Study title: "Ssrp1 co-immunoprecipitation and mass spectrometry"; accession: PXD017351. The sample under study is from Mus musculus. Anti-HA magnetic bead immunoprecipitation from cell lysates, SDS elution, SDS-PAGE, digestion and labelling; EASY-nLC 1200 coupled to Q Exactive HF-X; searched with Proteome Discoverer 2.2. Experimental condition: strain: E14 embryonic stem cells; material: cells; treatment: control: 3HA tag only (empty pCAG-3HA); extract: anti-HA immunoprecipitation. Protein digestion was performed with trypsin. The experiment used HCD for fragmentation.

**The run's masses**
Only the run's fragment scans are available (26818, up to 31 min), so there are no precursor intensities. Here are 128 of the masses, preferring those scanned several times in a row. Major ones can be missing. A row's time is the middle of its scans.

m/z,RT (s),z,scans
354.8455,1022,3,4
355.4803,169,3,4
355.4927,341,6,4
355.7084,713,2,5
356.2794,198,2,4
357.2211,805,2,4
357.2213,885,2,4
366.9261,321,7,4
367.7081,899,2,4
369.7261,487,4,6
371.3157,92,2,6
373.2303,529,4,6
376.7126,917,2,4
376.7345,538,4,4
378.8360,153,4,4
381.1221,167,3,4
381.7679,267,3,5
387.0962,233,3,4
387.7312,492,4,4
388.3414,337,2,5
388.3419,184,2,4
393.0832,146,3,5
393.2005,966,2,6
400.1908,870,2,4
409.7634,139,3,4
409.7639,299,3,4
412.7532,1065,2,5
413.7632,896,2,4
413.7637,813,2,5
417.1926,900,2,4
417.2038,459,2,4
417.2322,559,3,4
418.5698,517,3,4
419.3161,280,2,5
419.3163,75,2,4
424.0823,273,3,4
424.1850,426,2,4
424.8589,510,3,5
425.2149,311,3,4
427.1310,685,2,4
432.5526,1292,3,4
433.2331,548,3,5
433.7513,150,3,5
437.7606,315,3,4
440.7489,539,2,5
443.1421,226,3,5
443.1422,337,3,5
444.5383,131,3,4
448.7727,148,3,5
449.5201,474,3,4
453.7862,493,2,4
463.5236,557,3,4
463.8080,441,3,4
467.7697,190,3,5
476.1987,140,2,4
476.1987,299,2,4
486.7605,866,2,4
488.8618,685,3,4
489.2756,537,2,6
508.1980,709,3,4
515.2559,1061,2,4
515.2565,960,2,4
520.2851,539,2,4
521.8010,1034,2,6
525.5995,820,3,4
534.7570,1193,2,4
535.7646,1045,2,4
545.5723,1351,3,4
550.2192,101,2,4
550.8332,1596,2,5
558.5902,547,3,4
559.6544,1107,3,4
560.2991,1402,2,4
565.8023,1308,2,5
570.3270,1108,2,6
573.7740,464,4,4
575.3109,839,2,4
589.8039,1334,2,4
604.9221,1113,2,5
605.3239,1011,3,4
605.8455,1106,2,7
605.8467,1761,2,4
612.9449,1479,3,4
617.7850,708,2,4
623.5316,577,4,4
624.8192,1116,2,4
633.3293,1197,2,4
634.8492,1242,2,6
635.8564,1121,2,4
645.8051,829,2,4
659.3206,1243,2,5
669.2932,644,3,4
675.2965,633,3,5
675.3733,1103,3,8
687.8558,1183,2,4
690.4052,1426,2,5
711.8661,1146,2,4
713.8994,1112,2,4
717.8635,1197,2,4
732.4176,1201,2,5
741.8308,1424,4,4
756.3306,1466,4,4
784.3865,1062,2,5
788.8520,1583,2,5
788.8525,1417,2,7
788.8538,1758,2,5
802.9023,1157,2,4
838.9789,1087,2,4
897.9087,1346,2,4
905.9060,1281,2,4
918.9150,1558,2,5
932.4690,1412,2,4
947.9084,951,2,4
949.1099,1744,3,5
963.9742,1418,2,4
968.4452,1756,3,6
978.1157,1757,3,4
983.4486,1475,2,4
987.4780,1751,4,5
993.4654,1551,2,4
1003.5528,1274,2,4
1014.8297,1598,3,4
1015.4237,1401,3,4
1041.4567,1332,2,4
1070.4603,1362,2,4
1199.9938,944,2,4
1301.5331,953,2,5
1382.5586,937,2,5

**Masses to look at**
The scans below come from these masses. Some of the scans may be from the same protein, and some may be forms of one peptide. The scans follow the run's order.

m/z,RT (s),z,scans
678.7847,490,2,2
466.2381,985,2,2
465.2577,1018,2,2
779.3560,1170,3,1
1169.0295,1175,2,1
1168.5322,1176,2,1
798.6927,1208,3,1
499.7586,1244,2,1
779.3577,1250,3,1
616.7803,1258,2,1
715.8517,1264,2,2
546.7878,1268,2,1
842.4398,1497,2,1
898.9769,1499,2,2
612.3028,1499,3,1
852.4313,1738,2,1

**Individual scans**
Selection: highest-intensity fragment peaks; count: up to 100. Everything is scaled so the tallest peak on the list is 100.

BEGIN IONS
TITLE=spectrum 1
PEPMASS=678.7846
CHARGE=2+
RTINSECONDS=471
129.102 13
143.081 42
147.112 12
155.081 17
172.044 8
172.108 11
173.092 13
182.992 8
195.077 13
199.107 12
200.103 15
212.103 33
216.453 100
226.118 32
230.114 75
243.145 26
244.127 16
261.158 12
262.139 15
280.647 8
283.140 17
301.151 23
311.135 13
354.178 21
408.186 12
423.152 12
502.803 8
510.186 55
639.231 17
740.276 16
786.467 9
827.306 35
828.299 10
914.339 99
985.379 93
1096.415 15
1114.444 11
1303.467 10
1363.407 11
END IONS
Sequence: AATQASSTESC[+58.0055]DK (0.90)
Source protein: Lamina-associated polypeptide 2, isoforms alpha/zeta (Tmpo, Q61033)
Fragment annotation:
129.102  y1-H2O
143.081  b2
147.112  y1
155.081  int. AT-H2O
172.108  int. QA-CO
173.092  int. AT
200.103  int. QA
212.103  int. TQ-H2O
226.118  b3-H2O
230.114  int. TQ
244.127  b3
262.139  y2
283.140  int. ATQ-H2O
301.151  int. ATQ
354.178  b4-H2O
423.152  y3
510.186  y4
639.231  y5
740.276  y6
827.306  y7
914.339  y8
985.379  y9
1096.415  y10-NH3

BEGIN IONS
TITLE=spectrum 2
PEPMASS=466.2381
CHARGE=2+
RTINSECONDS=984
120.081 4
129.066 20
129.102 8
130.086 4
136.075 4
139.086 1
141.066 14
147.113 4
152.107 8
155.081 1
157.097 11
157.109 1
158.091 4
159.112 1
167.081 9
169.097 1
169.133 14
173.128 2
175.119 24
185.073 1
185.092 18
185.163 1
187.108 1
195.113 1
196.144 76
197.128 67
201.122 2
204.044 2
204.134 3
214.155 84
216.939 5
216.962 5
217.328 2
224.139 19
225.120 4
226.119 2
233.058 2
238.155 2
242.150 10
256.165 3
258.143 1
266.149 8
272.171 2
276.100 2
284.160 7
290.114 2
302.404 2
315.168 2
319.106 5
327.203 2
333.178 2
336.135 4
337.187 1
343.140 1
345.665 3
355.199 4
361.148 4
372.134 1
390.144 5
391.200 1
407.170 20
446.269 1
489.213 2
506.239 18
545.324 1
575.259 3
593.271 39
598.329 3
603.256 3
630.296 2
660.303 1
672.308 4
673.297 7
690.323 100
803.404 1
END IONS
Sequence: QLPSVAC[+58.0055]R (0.90)
Source protein: Lamina-associated polypeptide 2, isoforms alpha/zeta (Tmpo, Q61033)
Fragment annotation:
157.097  int. PS-CO
157.109  y1-H2O
158.091  y1-NH3
159.112  int. SV-CO
167.081  int. PS-H2O
169.097  int. SV-H2O
175.119  y1
185.092  int. PS
187.108  int. SV
214.155  a2
224.139  b2-H2O
225.120  b2-NH3
233.058  int. AC[+58.0055]
242.150  b2
258.143  int. SVA
266.149  int. PSV-H2O
284.160  int. PSV
319.106  y2-NH3
336.135  y2
345.665  y6++
355.199  int. PSVA
390.144  y3-NH3
407.170  y3
489.213  y4-NH3
506.239  y4
575.259  y5-H2O
593.271  y5
672.308  y6-H2O
673.297  y6-NH3
690.323  y6
803.404  y7

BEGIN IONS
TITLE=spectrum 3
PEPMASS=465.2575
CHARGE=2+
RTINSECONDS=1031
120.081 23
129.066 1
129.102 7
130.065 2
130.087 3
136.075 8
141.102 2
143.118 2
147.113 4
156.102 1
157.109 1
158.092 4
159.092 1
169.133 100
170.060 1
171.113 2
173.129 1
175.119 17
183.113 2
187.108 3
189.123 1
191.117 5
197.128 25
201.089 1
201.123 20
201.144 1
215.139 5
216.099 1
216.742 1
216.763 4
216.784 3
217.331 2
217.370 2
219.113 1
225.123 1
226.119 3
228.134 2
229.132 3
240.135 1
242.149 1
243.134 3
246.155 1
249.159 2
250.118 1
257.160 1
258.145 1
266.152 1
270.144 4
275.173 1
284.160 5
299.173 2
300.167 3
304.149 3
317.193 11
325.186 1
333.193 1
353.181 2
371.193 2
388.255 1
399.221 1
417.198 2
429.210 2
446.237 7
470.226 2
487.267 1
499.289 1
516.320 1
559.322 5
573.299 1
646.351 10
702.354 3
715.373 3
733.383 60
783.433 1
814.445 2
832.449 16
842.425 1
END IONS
Sequence: PVSSIEAAR (0.99)
Source protein: Lamina-associated polypeptide 2, isoforms alpha/zeta (Tmpo, Q61033)
Fragment annotation:
157.109  y1-H2O
158.092  y1-NH3
169.133  a2
173.129  int. SI-CO
175.119  y1
183.113  int. SI-H2O
187.108  int. VS
197.128  b2
201.123  int. SI
215.139  int. IE-CO
225.123  int. IE-H2O
229.132  y2-NH3
243.134  int. IE
246.155  y2
266.152  b3-H2O
284.160  b3
300.167  y3-NH3
317.193  y3
353.181  b4-H2O
371.193  b4
417.198  int. SSIE
429.210  y4-NH3
446.237  y4
559.322  y5
646.351  y6
715.373  y7-H2O
733.383  y7
814.445  y8-H2O
832.449  y8

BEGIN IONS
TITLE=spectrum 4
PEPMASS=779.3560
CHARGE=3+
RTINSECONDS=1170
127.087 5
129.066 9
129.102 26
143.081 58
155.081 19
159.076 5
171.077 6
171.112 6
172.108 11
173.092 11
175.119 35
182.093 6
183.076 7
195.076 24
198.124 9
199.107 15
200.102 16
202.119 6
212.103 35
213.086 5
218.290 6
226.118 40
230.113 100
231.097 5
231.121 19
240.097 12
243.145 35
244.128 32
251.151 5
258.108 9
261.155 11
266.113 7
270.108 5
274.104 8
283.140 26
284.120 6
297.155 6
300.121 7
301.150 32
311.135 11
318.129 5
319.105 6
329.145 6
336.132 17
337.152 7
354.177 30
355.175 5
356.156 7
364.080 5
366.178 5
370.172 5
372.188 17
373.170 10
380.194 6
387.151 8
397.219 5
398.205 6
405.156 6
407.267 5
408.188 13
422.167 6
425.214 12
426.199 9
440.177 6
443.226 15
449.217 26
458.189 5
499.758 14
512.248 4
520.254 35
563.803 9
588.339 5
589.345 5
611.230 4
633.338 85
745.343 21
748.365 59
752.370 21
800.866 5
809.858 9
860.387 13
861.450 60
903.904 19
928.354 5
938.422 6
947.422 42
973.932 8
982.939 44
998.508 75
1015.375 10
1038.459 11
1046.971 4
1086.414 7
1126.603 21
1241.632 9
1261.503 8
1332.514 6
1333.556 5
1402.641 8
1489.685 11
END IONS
Compared with scan 1, this peptide measures about 979.49 Da heavier. Recurring here: scan 1's b2 and b3. Shifted by that mass: that scan's y1 to 1126.603 (y9 here), y2 to 1241.632 (y10 here), y3 to 1402.641 (y11 here), y4 to 1489.685 (y12 here).
Sequence: AATQASSTESC[+58.0055]DKHLDLALC[+58.0055]R (0.90)
Source protein: Lamina-associated polypeptide 2, isoforms alpha/zeta (Tmpo, Q61033)
Fragment annotation:
143.081  b2
155.081  int. AT-H2O
159.076  int. AS
172.108  int. QA-CO
173.092  int. AT
175.119  y1
200.102  int. QA
202.119  int. TQ-CO
212.103  int. TQ-H2O
213.086  int. TE-H2O
226.118  b3-H2O
230.113  int. TQ
231.097  int. TE
244.128  b3
251.151  int. HL
283.140  int. ATQ-H2O
300.121  int. STE-H2O
301.150  int. ATQ
318.129  int. STE
319.105  y2-NH3
336.132  y2
354.177  b4-H2O
364.080  int. SC[+58.0055]D
366.178  int. HLD
372.188  b4
425.214  b5-H2O
426.199  b5-NH3
443.226  b5
449.217  y3
499.758  y8++
512.248  b6-H2O
520.254  y4
563.803  y9++
633.338  y5
745.343  y12++
748.365  y6
800.866  y13-H2O++
809.858  y13++
860.387  y14++
861.450  y7
903.904  y15++
938.422  y16-H2O++
947.422  y16++
973.932  y17-H2O++
982.939  y17++
998.508  y8
1038.459  y18-NH3++
1046.971  y18++
1126.603  y9
1241.632  y10
1402.641  y11
1489.685  y12

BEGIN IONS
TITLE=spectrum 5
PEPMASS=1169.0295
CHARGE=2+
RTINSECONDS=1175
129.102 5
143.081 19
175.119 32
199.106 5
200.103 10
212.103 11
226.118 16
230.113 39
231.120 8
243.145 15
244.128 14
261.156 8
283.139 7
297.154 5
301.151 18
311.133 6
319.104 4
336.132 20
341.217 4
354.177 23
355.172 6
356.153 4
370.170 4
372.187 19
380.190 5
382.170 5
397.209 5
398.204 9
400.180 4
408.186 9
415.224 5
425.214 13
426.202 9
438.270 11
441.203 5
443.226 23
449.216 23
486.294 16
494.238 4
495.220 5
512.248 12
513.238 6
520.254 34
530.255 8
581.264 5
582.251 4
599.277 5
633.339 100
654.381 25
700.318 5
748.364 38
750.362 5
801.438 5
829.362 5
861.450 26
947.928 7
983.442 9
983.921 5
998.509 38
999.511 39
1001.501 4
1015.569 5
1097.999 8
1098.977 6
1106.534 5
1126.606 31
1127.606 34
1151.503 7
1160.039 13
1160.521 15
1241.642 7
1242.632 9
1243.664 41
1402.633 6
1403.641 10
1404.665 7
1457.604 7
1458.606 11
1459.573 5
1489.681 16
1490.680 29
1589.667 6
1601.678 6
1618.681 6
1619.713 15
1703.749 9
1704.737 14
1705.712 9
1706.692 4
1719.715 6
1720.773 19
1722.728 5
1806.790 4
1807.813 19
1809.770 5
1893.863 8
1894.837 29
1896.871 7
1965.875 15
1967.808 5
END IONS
Sequence: AATQASSTESC[+58.0055]DKHLDLALC[+58.0055]R picked at isotope +1 (0.90)
Source protein: Lamina-associated polypeptide 2, isoforms alpha/zeta (Tmpo, Q61033)
Fragment annotation:
143.081  b2
175.119  y1
200.103  int. QA
212.103  int. TQ-H2O
226.118  b3-H2O
230.113  int. TQ
244.128  b3
283.139  int. ATQ-H2O
301.151  int. ATQ
319.104  y2-NH3
336.132  y2
354.177  b4-H2O
372.187  b4
425.214  b5-H2O
426.202  b5-NH3
443.226  b5
449.216  y3
512.248  b6-H2O
513.238  b6-NH3
520.254  y4
530.255  b6
599.277  b7-H2O
633.339  y5
700.318  b8-H2O
748.364  y6
829.362  b9-H2O
861.450  y7
998.509  y8
999.511  y8 isotope
1126.606  y9
1127.606  y9 isotope
1241.642  y10
1402.633  y11
1403.641  y11 isotope
1457.604  b14-H2O
1458.606  b14-H2O isotope
1489.681  y12
1490.680  y12 isotope
1601.678  y13-NH3
1806.790  y15

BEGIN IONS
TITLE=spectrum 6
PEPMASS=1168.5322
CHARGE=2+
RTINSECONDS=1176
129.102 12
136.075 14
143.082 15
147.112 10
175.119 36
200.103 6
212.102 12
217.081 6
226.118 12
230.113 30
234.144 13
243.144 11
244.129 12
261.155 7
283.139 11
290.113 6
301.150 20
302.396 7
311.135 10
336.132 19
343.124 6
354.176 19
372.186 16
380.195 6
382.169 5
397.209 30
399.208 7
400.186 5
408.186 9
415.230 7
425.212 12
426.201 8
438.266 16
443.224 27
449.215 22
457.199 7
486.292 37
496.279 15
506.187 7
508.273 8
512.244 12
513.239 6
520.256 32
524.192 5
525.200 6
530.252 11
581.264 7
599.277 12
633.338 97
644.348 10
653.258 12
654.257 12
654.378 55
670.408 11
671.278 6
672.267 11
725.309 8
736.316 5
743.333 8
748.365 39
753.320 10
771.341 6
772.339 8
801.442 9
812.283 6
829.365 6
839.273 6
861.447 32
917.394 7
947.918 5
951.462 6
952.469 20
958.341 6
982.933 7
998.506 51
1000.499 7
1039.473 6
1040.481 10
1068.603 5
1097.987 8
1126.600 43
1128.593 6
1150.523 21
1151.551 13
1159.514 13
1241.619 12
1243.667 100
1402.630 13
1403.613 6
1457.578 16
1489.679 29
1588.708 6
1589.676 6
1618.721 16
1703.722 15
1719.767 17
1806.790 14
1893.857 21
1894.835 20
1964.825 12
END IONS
The same neutral mass as scan 4, at another charge and at about the same time. Recurring here: that scan's y6, y7, y8, y9, y10, y11, y12 and y17++.
Sequence: AATQASSTESC[+58.0055]DKHLDLALC[+58.0055]R (0.90)
Source protein: Lamina-associated polypeptide 2, isoforms alpha/zeta (Tmpo, Q61033)
Fragment annotation:
143.082  b2
175.119  y1
200.103  int. QA
212.102  int. TQ-H2O
217.081  int. ES
226.118  b3-H2O
230.113  int. TQ
244.129  b3
283.139  int. ATQ-H2O
301.150  int. ATQ
336.132  y2
354.176  b4-H2O
372.186  b4
415.230  a5
425.212  b5-H2O
426.201  b5-NH3
443.224  b5
449.215  y3
512.244  b6-H2O
513.239  b6-NH3
520.256  y4
530.252  b6
599.277  b7-H2O
633.338  y5
748.365  y6
829.365  b9-H2O
861.447  y7
917.394  b10-NH3
982.933  y17++
998.506  y8
1126.600  y9
1159.514  precursor-H2O++
1241.619  y10
1402.630  y11
1457.578  b14-H2O
1489.679  y12
1588.708  b15
1618.721  y13
1703.722  b16
1719.767  y14
1806.790  y15
1893.857  y16

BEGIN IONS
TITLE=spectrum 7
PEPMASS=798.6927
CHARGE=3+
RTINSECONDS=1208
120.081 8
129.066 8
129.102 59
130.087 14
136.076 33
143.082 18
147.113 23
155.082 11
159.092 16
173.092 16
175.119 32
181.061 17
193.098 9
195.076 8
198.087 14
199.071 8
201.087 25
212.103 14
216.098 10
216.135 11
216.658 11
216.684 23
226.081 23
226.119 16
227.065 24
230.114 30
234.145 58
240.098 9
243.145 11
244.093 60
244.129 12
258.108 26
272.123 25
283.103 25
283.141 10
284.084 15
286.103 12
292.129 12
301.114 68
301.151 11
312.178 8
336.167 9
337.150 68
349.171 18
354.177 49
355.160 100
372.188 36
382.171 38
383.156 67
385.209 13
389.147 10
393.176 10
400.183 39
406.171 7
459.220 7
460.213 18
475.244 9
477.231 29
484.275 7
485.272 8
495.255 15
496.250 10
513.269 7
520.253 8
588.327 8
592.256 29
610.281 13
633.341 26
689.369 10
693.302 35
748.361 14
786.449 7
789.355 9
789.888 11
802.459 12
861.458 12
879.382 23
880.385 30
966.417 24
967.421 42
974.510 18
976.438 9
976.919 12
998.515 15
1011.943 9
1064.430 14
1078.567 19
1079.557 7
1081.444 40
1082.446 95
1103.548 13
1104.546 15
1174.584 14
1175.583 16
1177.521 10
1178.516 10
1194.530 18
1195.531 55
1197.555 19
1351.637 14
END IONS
Sequence: AATQASSTESC[+58.0055]DK[+58.0055]HLDLALC[+58.0055]R (0.35)
Source protein: Lamina-associated polypeptide 2, isoforms alpha/zeta (Tmpo, Q61033), if the peptide is right
Fragment annotation:
143.082  b2
175.119  y1
216.135  a3
226.119  b3-H2O
244.129  b3
283.141  int. ATQ-H2O
301.151  int. ATQ
354.177  b4-H2O
355.160  b4-NH3
372.188  b4
520.253  y4
633.341  y5
748.361  y6
861.458  y7
880.385  y14-H2O++
967.421  y16-H2O++
998.515  y8
1011.943  y17++

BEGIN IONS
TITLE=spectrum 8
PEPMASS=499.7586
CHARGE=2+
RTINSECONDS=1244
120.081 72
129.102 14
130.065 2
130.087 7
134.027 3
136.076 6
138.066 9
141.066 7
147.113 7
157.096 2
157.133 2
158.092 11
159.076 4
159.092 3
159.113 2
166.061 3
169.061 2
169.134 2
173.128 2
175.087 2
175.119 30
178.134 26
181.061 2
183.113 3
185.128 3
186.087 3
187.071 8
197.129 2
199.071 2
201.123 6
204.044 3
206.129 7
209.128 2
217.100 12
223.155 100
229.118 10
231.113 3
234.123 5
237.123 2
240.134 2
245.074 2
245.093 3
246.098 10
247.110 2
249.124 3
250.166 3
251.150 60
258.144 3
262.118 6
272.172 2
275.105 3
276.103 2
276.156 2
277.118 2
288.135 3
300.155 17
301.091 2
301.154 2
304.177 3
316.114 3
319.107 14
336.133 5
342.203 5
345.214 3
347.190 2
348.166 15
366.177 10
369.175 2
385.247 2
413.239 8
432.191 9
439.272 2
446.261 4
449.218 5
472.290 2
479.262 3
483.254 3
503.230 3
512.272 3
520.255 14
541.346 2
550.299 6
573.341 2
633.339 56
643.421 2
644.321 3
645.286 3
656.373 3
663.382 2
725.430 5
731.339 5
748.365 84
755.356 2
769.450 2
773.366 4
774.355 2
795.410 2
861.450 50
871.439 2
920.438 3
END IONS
Against scan 4, the neutral mass is about 1337.54 Da lighter. Shared peaks include scan 4's y1, y2, y3, y4, y5, y6 and y7.
Sequence: HLDLALC[+58.0055]R (0.90)
Source protein: Lamina-associated polypeptide 2, isoforms alpha/zeta (Tmpo, Q61033)
Fragment annotation:
157.133  int. LA-CO
158.092  y1-NH3
175.119  y1
185.128  int. LA
201.123  int. LD-CO
223.155  a2
229.118  int. LD
240.134  b4++
247.110  int. LC[+58.0055]-CO
251.150  b2
275.105  int. LC[+58.0055]
300.155  int. DLA
319.107  y2-NH3
336.133  y2
342.203  int. LDL
348.166  b3-H2O
366.177  b3
413.239  int. LDLA
432.191  y3-NH3
449.218  y3
479.262  b4
503.230  y4-NH3
520.255  y4
550.299  b5
633.339  y5
663.382  b6
731.339  y6-NH3
748.365  y6
861.450  y7

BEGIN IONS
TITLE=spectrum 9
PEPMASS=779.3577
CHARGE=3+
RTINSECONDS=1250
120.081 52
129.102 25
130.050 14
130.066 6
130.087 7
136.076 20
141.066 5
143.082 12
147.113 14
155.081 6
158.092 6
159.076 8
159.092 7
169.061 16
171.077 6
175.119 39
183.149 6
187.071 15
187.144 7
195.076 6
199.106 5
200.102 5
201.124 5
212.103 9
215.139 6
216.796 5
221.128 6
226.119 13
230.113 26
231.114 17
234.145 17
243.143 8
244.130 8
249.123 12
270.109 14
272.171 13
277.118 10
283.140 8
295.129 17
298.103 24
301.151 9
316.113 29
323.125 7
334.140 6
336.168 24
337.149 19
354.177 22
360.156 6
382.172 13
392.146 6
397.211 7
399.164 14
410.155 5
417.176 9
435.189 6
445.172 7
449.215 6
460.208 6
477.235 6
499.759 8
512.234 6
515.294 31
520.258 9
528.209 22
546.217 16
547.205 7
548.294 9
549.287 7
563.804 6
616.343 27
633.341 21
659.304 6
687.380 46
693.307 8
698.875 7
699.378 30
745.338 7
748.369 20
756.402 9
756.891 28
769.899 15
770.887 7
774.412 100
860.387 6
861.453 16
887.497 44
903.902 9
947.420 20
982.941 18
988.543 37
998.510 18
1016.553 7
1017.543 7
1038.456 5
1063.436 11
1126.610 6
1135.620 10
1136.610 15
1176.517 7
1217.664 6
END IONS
Same neutral mass as scan 6, at another charge. The peaks in common include scan 6's y3, y4, y5, y6, y7, y8, y9 and y17++.
Sequence: AATQASSTESC[+58.0055]DKHLDLALC[+58.0055]R (0.90)
Source protein: Lamina-associated polypeptide 2, isoforms alpha/zeta (Tmpo, Q61033)
Fragment annotation:
143.082  b2
158.092  y1-NH3
175.119  y1
226.119  b3-H2O
244.130  b3
283.140  int. ATQ-H2O
301.151  int. ATQ
354.177  b4-H2O
449.215  y3
499.759  y8++
520.258  y4
563.804  y9++
633.341  y5
693.307  y11-NH3++
745.338  y12++
748.369  y6
860.387  y14++
861.453  y7
903.902  y15++
947.420  y16++
982.941  y17++
998.510  y8
1038.456  y18-NH3++
1126.610  y9

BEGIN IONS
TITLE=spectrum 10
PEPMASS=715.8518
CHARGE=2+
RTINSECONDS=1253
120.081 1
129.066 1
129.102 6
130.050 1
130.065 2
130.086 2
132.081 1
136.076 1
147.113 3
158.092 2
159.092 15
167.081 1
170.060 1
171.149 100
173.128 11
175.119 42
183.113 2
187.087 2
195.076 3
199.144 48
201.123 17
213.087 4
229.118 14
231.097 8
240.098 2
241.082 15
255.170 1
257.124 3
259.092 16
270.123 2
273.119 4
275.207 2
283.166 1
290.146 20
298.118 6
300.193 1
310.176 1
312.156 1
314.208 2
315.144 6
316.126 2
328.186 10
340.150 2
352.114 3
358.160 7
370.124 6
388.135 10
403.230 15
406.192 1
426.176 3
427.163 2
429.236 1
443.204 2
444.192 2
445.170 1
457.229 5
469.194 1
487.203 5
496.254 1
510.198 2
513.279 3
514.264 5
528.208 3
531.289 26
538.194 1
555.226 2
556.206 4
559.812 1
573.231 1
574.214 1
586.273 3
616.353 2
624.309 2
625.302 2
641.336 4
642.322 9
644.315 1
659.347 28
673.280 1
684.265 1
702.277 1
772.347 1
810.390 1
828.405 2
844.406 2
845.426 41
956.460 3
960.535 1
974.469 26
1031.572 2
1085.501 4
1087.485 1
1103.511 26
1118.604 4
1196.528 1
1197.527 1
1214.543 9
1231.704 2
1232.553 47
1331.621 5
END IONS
Sequence: VVEEEWQQIDR (0.99)
Source protein: Lamina-associated polypeptide 2, isoforms alpha/zeta (Tmpo, Q61033)
Fragment annotation:
158.092  y1-NH3
159.092  Imm-W
171.149  a2
175.119  y1
199.144  b2
201.123  int. VE-CO
229.118  int. VE
231.097  int. EE-CO
241.082  int. EE-H2O
257.124  int. QQ
259.092  int. EE
273.119  y2-NH3
290.146  y2
300.193  a3
310.176  b3-H2O
315.144  int. WQ
328.186  b3
340.150  int. VEE-H2O
358.160  int. VEE
370.124  int. EEE-H2O
388.135  int. EEE
403.230  y3
427.163  int. EEW-H2O
429.236  a4
443.204  int. WQQ
445.170  int. EEW
457.229  b4
487.203  int. VEEE
513.279  y4-H2O
514.264  y4-NH3
531.289  y4
573.231  int. EEWQ
574.214  int. EEEW
586.273  b5
641.336  y5-H2O
642.322  y5-NH3
659.347  y5
772.347  b6
828.405  y6-NH3
845.426  y6
956.460  y7-H2O
974.469  y7
1085.501  y8-H2O
1103.511  y8
1214.543  y9-H2O
1232.553  y9
1331.621  y10

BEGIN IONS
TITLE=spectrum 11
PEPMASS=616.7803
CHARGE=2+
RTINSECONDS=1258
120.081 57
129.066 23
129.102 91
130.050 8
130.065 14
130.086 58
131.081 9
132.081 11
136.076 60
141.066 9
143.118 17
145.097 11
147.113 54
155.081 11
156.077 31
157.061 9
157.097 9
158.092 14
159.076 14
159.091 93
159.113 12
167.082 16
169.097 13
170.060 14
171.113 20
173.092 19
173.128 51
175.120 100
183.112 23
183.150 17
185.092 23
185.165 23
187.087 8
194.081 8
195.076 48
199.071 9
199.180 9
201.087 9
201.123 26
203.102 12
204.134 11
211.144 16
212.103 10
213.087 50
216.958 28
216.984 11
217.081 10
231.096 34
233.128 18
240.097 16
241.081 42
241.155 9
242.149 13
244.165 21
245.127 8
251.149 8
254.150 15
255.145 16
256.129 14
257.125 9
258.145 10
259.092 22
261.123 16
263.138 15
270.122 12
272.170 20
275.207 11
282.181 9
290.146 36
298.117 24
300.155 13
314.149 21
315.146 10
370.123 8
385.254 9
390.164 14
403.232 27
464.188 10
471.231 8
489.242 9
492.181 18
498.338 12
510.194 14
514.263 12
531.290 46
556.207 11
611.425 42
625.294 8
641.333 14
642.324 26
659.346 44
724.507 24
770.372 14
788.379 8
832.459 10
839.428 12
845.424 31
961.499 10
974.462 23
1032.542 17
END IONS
Against scan 10, this peptide measures about 198.14 Da lighter. The peaks in common include scan 10's y1, y2, y3, y4, y5, y6 and y7. Moved by the same mass: scan 10's b4 to 259.092 (b2 here).
Sequence: EEEWQQIDR (0.99)
Source protein: Lamina-associated polypeptide 2, isoforms alpha/zeta (Tmpo, Q61033)
Fragment annotation:
158.092  y1-NH3
159.091  Imm-W
175.120  y1
231.096  a2
241.081  b2-H2O
259.092  b2
290.146  y2
370.123  b3-H2O
403.232  y3
514.263  y4-NH3
531.290  y4
556.207  b4-H2O
641.333  y5-H2O
642.324  y5-NH3
659.346  y5
845.424  y6
974.462  y7

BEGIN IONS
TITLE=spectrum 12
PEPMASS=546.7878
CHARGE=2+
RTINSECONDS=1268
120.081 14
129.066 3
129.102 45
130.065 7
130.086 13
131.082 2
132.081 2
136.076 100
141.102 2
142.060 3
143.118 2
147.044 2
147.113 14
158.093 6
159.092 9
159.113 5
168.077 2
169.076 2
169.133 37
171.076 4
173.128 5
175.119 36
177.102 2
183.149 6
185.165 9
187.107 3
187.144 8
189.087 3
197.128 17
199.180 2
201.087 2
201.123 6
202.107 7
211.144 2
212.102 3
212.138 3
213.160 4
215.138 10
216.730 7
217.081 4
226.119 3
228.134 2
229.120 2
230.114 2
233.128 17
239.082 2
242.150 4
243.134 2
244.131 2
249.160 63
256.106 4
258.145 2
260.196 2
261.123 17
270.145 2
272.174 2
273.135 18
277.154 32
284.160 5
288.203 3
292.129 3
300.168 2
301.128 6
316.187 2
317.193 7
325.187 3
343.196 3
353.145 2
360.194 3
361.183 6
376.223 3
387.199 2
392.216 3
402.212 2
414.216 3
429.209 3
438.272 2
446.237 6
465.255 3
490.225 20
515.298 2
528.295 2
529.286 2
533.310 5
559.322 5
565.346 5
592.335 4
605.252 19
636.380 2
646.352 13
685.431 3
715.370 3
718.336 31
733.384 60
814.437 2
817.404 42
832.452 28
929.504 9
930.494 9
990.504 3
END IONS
Against scan 3, this peptide measures about 163.06 Da heavier. Recurring here: that scan's y1, y3, y4, y5, y6, y7 and y8. Moved by the same mass: scan 3's b2 to 360.194 (b3 here).
Sequence: YPVSSIEAAR (0.99)
Source protein: Lamina-associated polypeptide 2, isoforms alpha/zeta (Tmpo, Q61033)
Fragment annotation:
136.076  Imm-Y
158.093  y1-NH3
175.119  y1
233.128  a2
261.123  b2
284.160  int. PVS
300.168  y3-NH3
317.193  y3
360.194  b3
429.209  b4-H2O
446.237  y4
465.255  y9++
559.322  y5
646.352  y6
715.370  y7-H2O
733.384  y7
814.437  y8-H2O
832.452  y8
929.504  y9

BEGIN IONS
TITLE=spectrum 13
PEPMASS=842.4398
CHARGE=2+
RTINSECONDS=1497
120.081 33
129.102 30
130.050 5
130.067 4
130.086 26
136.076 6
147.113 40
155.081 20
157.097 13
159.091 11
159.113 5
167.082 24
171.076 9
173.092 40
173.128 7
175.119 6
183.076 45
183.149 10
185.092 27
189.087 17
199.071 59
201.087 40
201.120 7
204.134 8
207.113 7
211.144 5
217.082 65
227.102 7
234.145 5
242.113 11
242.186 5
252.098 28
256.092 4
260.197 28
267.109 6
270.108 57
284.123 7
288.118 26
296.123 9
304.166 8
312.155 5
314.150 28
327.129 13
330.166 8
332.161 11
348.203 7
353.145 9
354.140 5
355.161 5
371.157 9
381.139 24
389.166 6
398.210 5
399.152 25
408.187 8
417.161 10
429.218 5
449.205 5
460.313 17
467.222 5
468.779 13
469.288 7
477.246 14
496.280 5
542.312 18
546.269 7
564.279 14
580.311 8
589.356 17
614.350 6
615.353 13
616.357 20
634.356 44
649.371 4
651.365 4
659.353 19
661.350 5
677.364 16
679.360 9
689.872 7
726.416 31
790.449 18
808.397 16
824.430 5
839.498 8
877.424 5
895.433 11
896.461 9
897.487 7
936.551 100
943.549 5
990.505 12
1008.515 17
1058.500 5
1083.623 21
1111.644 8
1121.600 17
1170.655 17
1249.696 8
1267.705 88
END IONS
Sequence: EASEPSFPLHESILK (0.90)
Source protein: Lamina-associated polypeptide 2, isoforms alpha/zeta (Tmpo, Q61033)
Fragment annotation:
120.081  Imm-F
129.102  y1-H2O
130.086  y1-NH3
147.113  y1
157.097  int. PS-CO
167.082  int. PS-H2O
173.092  a2
183.076  b2-H2O
183.149  int. PL-CO
185.092  int. PS
189.087  int. SE-CO
199.071  int. SE-H2O
201.087  b2
211.144  int. PL
217.082  int. SE
227.102  int. EP
242.186  y2-H2O
260.197  y2
267.109  int. HE
270.108  b3-H2O
288.118  b3
312.155  int. ESI-H2O
314.150  int. PSF-H2O
330.166  int. ESI
332.161  int. PSF
348.203  int. PLH
354.140  int. HES
389.166  a4
399.152  b4-H2O
417.161  b4
460.313  y4
467.222  int. LHES
468.779  y8++
477.246  int. PLHE
542.312  y9++
564.279  int. PLHES
589.356  y5
634.356  y11++
677.364  int. PLHESI
679.360  int. PSFPLH
689.872  y12-H2O++
726.416  y6
839.498  y7
936.551  y8
1083.623  y9
1170.655  y10
1249.696  y11-H2O
1267.705  y11

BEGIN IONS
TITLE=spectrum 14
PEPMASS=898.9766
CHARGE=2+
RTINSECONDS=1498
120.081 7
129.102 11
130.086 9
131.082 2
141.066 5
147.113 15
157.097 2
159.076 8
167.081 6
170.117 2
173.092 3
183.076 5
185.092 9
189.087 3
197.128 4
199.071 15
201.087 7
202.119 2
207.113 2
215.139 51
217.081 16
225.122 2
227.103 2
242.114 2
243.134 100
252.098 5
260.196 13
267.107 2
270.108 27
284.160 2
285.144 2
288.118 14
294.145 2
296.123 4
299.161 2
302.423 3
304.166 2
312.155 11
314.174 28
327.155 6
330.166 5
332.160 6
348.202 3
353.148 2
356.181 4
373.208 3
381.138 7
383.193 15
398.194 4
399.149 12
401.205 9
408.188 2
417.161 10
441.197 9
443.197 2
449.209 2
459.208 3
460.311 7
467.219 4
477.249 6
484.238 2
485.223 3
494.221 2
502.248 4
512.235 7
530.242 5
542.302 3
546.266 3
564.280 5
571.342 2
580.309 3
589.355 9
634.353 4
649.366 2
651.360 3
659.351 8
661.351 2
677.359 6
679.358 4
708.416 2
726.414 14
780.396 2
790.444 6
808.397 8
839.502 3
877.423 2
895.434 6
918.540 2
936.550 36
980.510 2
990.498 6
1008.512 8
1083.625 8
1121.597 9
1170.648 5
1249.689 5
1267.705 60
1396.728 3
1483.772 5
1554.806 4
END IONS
Against scan 13, the neutral mass is about 113.07 Da heavier. Shared peaks include scan 13's y5, y6, y7, y8, y9, y10, y11 and y11++. Moved by the same mass: scan 13's b4 to 530.242 (b5 here).
Sequence: IEASEPSFPLHESILK (0.99)
Source protein: Lamina-associated polypeptide 2, isoforms alpha/zeta (Tmpo, Q61033)
Fragment annotation:
120.081  Imm-F
129.102  y1-H2O
130.086  y1-NH3
131.082  int. AS-CO
141.066  int. AS-H2O
147.113  y1
157.097  int. PS-CO
159.076  int. AS
167.081  int. PS-H2O
173.092  int. EA-CO
183.076  int. EA-H2O
185.092  int. PS
189.087  int. SE-CO
199.071  int. SE-H2O
201.087  int. EA
215.139  a2
217.081  int. SE
225.122  b2-H2O
227.103  int. EP
243.134  b2
260.196  y2
267.107  int. HE
270.108  int. EAS-H2O
288.118  int. EAS
312.155  int. ESI-H2O
314.174  b3
330.166  int. ESI
332.160  int. PSF
348.202  int. PLH
373.208  a4
383.193  b4-H2O
401.205  b4
417.161  int. EASE
460.311  y4
502.248  a5
512.235  b5-H2O
530.242  b5
564.280  int. PLHES
571.342  y5-H2O
589.355  y5
634.353  y11++
677.359  int. PLHESI
679.358  int. PSFPLH
726.414  y6
839.502  y7
918.540  y8-H2O
936.550  y8
1083.625  y9
1170.648  y10
1249.689  y11-H2O
1267.705  y11
1396.728  y12
1483.772  y13
1554.806  y14

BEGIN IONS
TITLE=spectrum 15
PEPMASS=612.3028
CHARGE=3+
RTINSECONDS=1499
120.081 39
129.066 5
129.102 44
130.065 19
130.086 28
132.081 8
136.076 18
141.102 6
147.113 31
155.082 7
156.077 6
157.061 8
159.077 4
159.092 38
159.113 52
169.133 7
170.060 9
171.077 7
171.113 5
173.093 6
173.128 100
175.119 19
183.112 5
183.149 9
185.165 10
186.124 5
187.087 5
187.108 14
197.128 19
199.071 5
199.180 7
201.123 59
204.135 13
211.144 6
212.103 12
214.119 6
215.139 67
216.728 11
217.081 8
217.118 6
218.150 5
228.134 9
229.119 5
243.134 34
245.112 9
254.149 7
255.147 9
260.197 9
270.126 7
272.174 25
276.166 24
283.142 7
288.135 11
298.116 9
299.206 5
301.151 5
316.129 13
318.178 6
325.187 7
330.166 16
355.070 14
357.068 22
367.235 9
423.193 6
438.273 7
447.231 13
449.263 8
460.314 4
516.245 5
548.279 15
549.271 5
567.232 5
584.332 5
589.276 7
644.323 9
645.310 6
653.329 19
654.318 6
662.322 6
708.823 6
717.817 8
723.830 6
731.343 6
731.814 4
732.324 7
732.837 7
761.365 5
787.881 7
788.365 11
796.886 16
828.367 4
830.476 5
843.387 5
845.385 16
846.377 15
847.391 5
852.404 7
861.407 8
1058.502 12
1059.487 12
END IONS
Compared with scan 14, the neutral mass is about 37.95 Da heavier. Recurring here: that scan's b2, y1, y2 and y4. Shifted by that mass, divided by the ion's charge: scan 14's y11++ to 653.329.
Sequence: IEASEPSFPLHESILK + a calcium ion in place of two protons (+37.947 Da) (site open) (0.90)
Source protein: Lamina-associated polypeptide 2, isoforms alpha/zeta (Tmpo, Q61033)
Fragment annotation:
120.081  Imm-F
129.102  y1-H2O
130.086  y1-NH3
147.113  y1
215.139  a2
243.134  b2
260.197  y2
460.314  y4
644.323  y11-H2O++
653.329  y11++
731.814  b13++
761.365  y13++
787.881  y14-H2O++
796.886  y14++
843.387  b8-H2O
852.404  y15-H2O++
861.407  b8

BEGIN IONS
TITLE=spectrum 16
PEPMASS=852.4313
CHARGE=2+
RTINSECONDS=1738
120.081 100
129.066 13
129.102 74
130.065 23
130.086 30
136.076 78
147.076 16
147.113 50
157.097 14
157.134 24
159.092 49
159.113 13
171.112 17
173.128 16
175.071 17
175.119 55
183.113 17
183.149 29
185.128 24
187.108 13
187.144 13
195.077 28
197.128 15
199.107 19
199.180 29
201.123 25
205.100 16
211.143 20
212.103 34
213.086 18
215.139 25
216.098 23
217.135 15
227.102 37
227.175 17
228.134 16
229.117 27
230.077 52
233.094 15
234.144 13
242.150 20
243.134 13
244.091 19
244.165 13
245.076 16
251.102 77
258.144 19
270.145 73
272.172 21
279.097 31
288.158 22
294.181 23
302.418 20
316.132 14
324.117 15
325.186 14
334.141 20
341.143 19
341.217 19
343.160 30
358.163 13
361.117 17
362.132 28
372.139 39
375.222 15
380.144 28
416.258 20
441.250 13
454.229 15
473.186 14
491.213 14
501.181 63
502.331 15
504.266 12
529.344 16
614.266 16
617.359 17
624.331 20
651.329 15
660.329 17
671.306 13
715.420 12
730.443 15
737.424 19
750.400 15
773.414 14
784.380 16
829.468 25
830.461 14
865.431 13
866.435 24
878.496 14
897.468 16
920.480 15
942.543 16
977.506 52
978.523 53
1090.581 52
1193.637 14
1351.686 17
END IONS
Sequence: (+42.01)-VDDEILGFISEATPR (0.90)
Source protein: Lamina-associated polypeptide 2, isoforms alpha/zeta (Tmpo, Q61033)
Fragment annotation:
120.081  Imm-F
175.119  y1
229.117  a2
272.172  y2
372.139  b3
473.186  a4
501.181  b4
614.266  b5
660.329  y6
773.414  y7
784.380  b7
920.480  y8
977.506  y9
1090.581  y10

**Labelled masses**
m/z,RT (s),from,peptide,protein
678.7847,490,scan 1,AATQASSTESC[+58.0055]DK,Tmpo
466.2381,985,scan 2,QLPSVAC[+58.0055]R,Tmpo
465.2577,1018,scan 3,PVSSIEAAR,Tmpo
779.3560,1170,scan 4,AATQASSTESC[+58.0055]DKHLDLALC[+58.0055]R,Tmpo
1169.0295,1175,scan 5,AATQASSTESC[+58.0055]DKHLDLALC[+58.0055]R picked at isotope +1,Tmpo
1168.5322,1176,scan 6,AATQASSTESC[+58.0055]DKHLDLALC[+58.0055]R,Tmpo
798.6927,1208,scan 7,AATQASSTESC[+58.0055]DK[+58.0055]HLDLALC[+58.0055]R (only a guess),"Tmpo, if the peptide is right"
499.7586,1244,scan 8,HLDLALC[+58.0055]R,Tmpo
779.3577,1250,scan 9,AATQASSTESC[+58.0055]DKHLDLALC[+58.0055]R,Tmpo
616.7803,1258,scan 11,EEEWQQIDR,Tmpo
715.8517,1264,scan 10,VVEEEWQQIDR,Tmpo
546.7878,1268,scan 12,YPVSSIEAAR,Tmpo
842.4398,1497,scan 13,EASEPSFPLHESILK,Tmpo
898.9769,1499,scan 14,IEASEPSFPLHESILK,Tmpo
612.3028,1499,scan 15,"IEASEPSFPLHESILK, carrying a calcium ion in place of two protons (+37.947 Da) at an undetermined site",Tmpo
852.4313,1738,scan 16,(+42.01)-VDDEILGFISEATPR,Tmpo

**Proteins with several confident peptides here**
- Scans 1, 2, 3, 4, 5, 6, 8, 9, 10, 11, 12, 13, 14, 15 and 16: 11 peptides of Lamina-associated polypeptide 2, isoforms alpha/zeta (Tmpo, Q61033). These scans cover residues 484-528 and 535-570 of its 693 residues. Scan 7 may belong here too.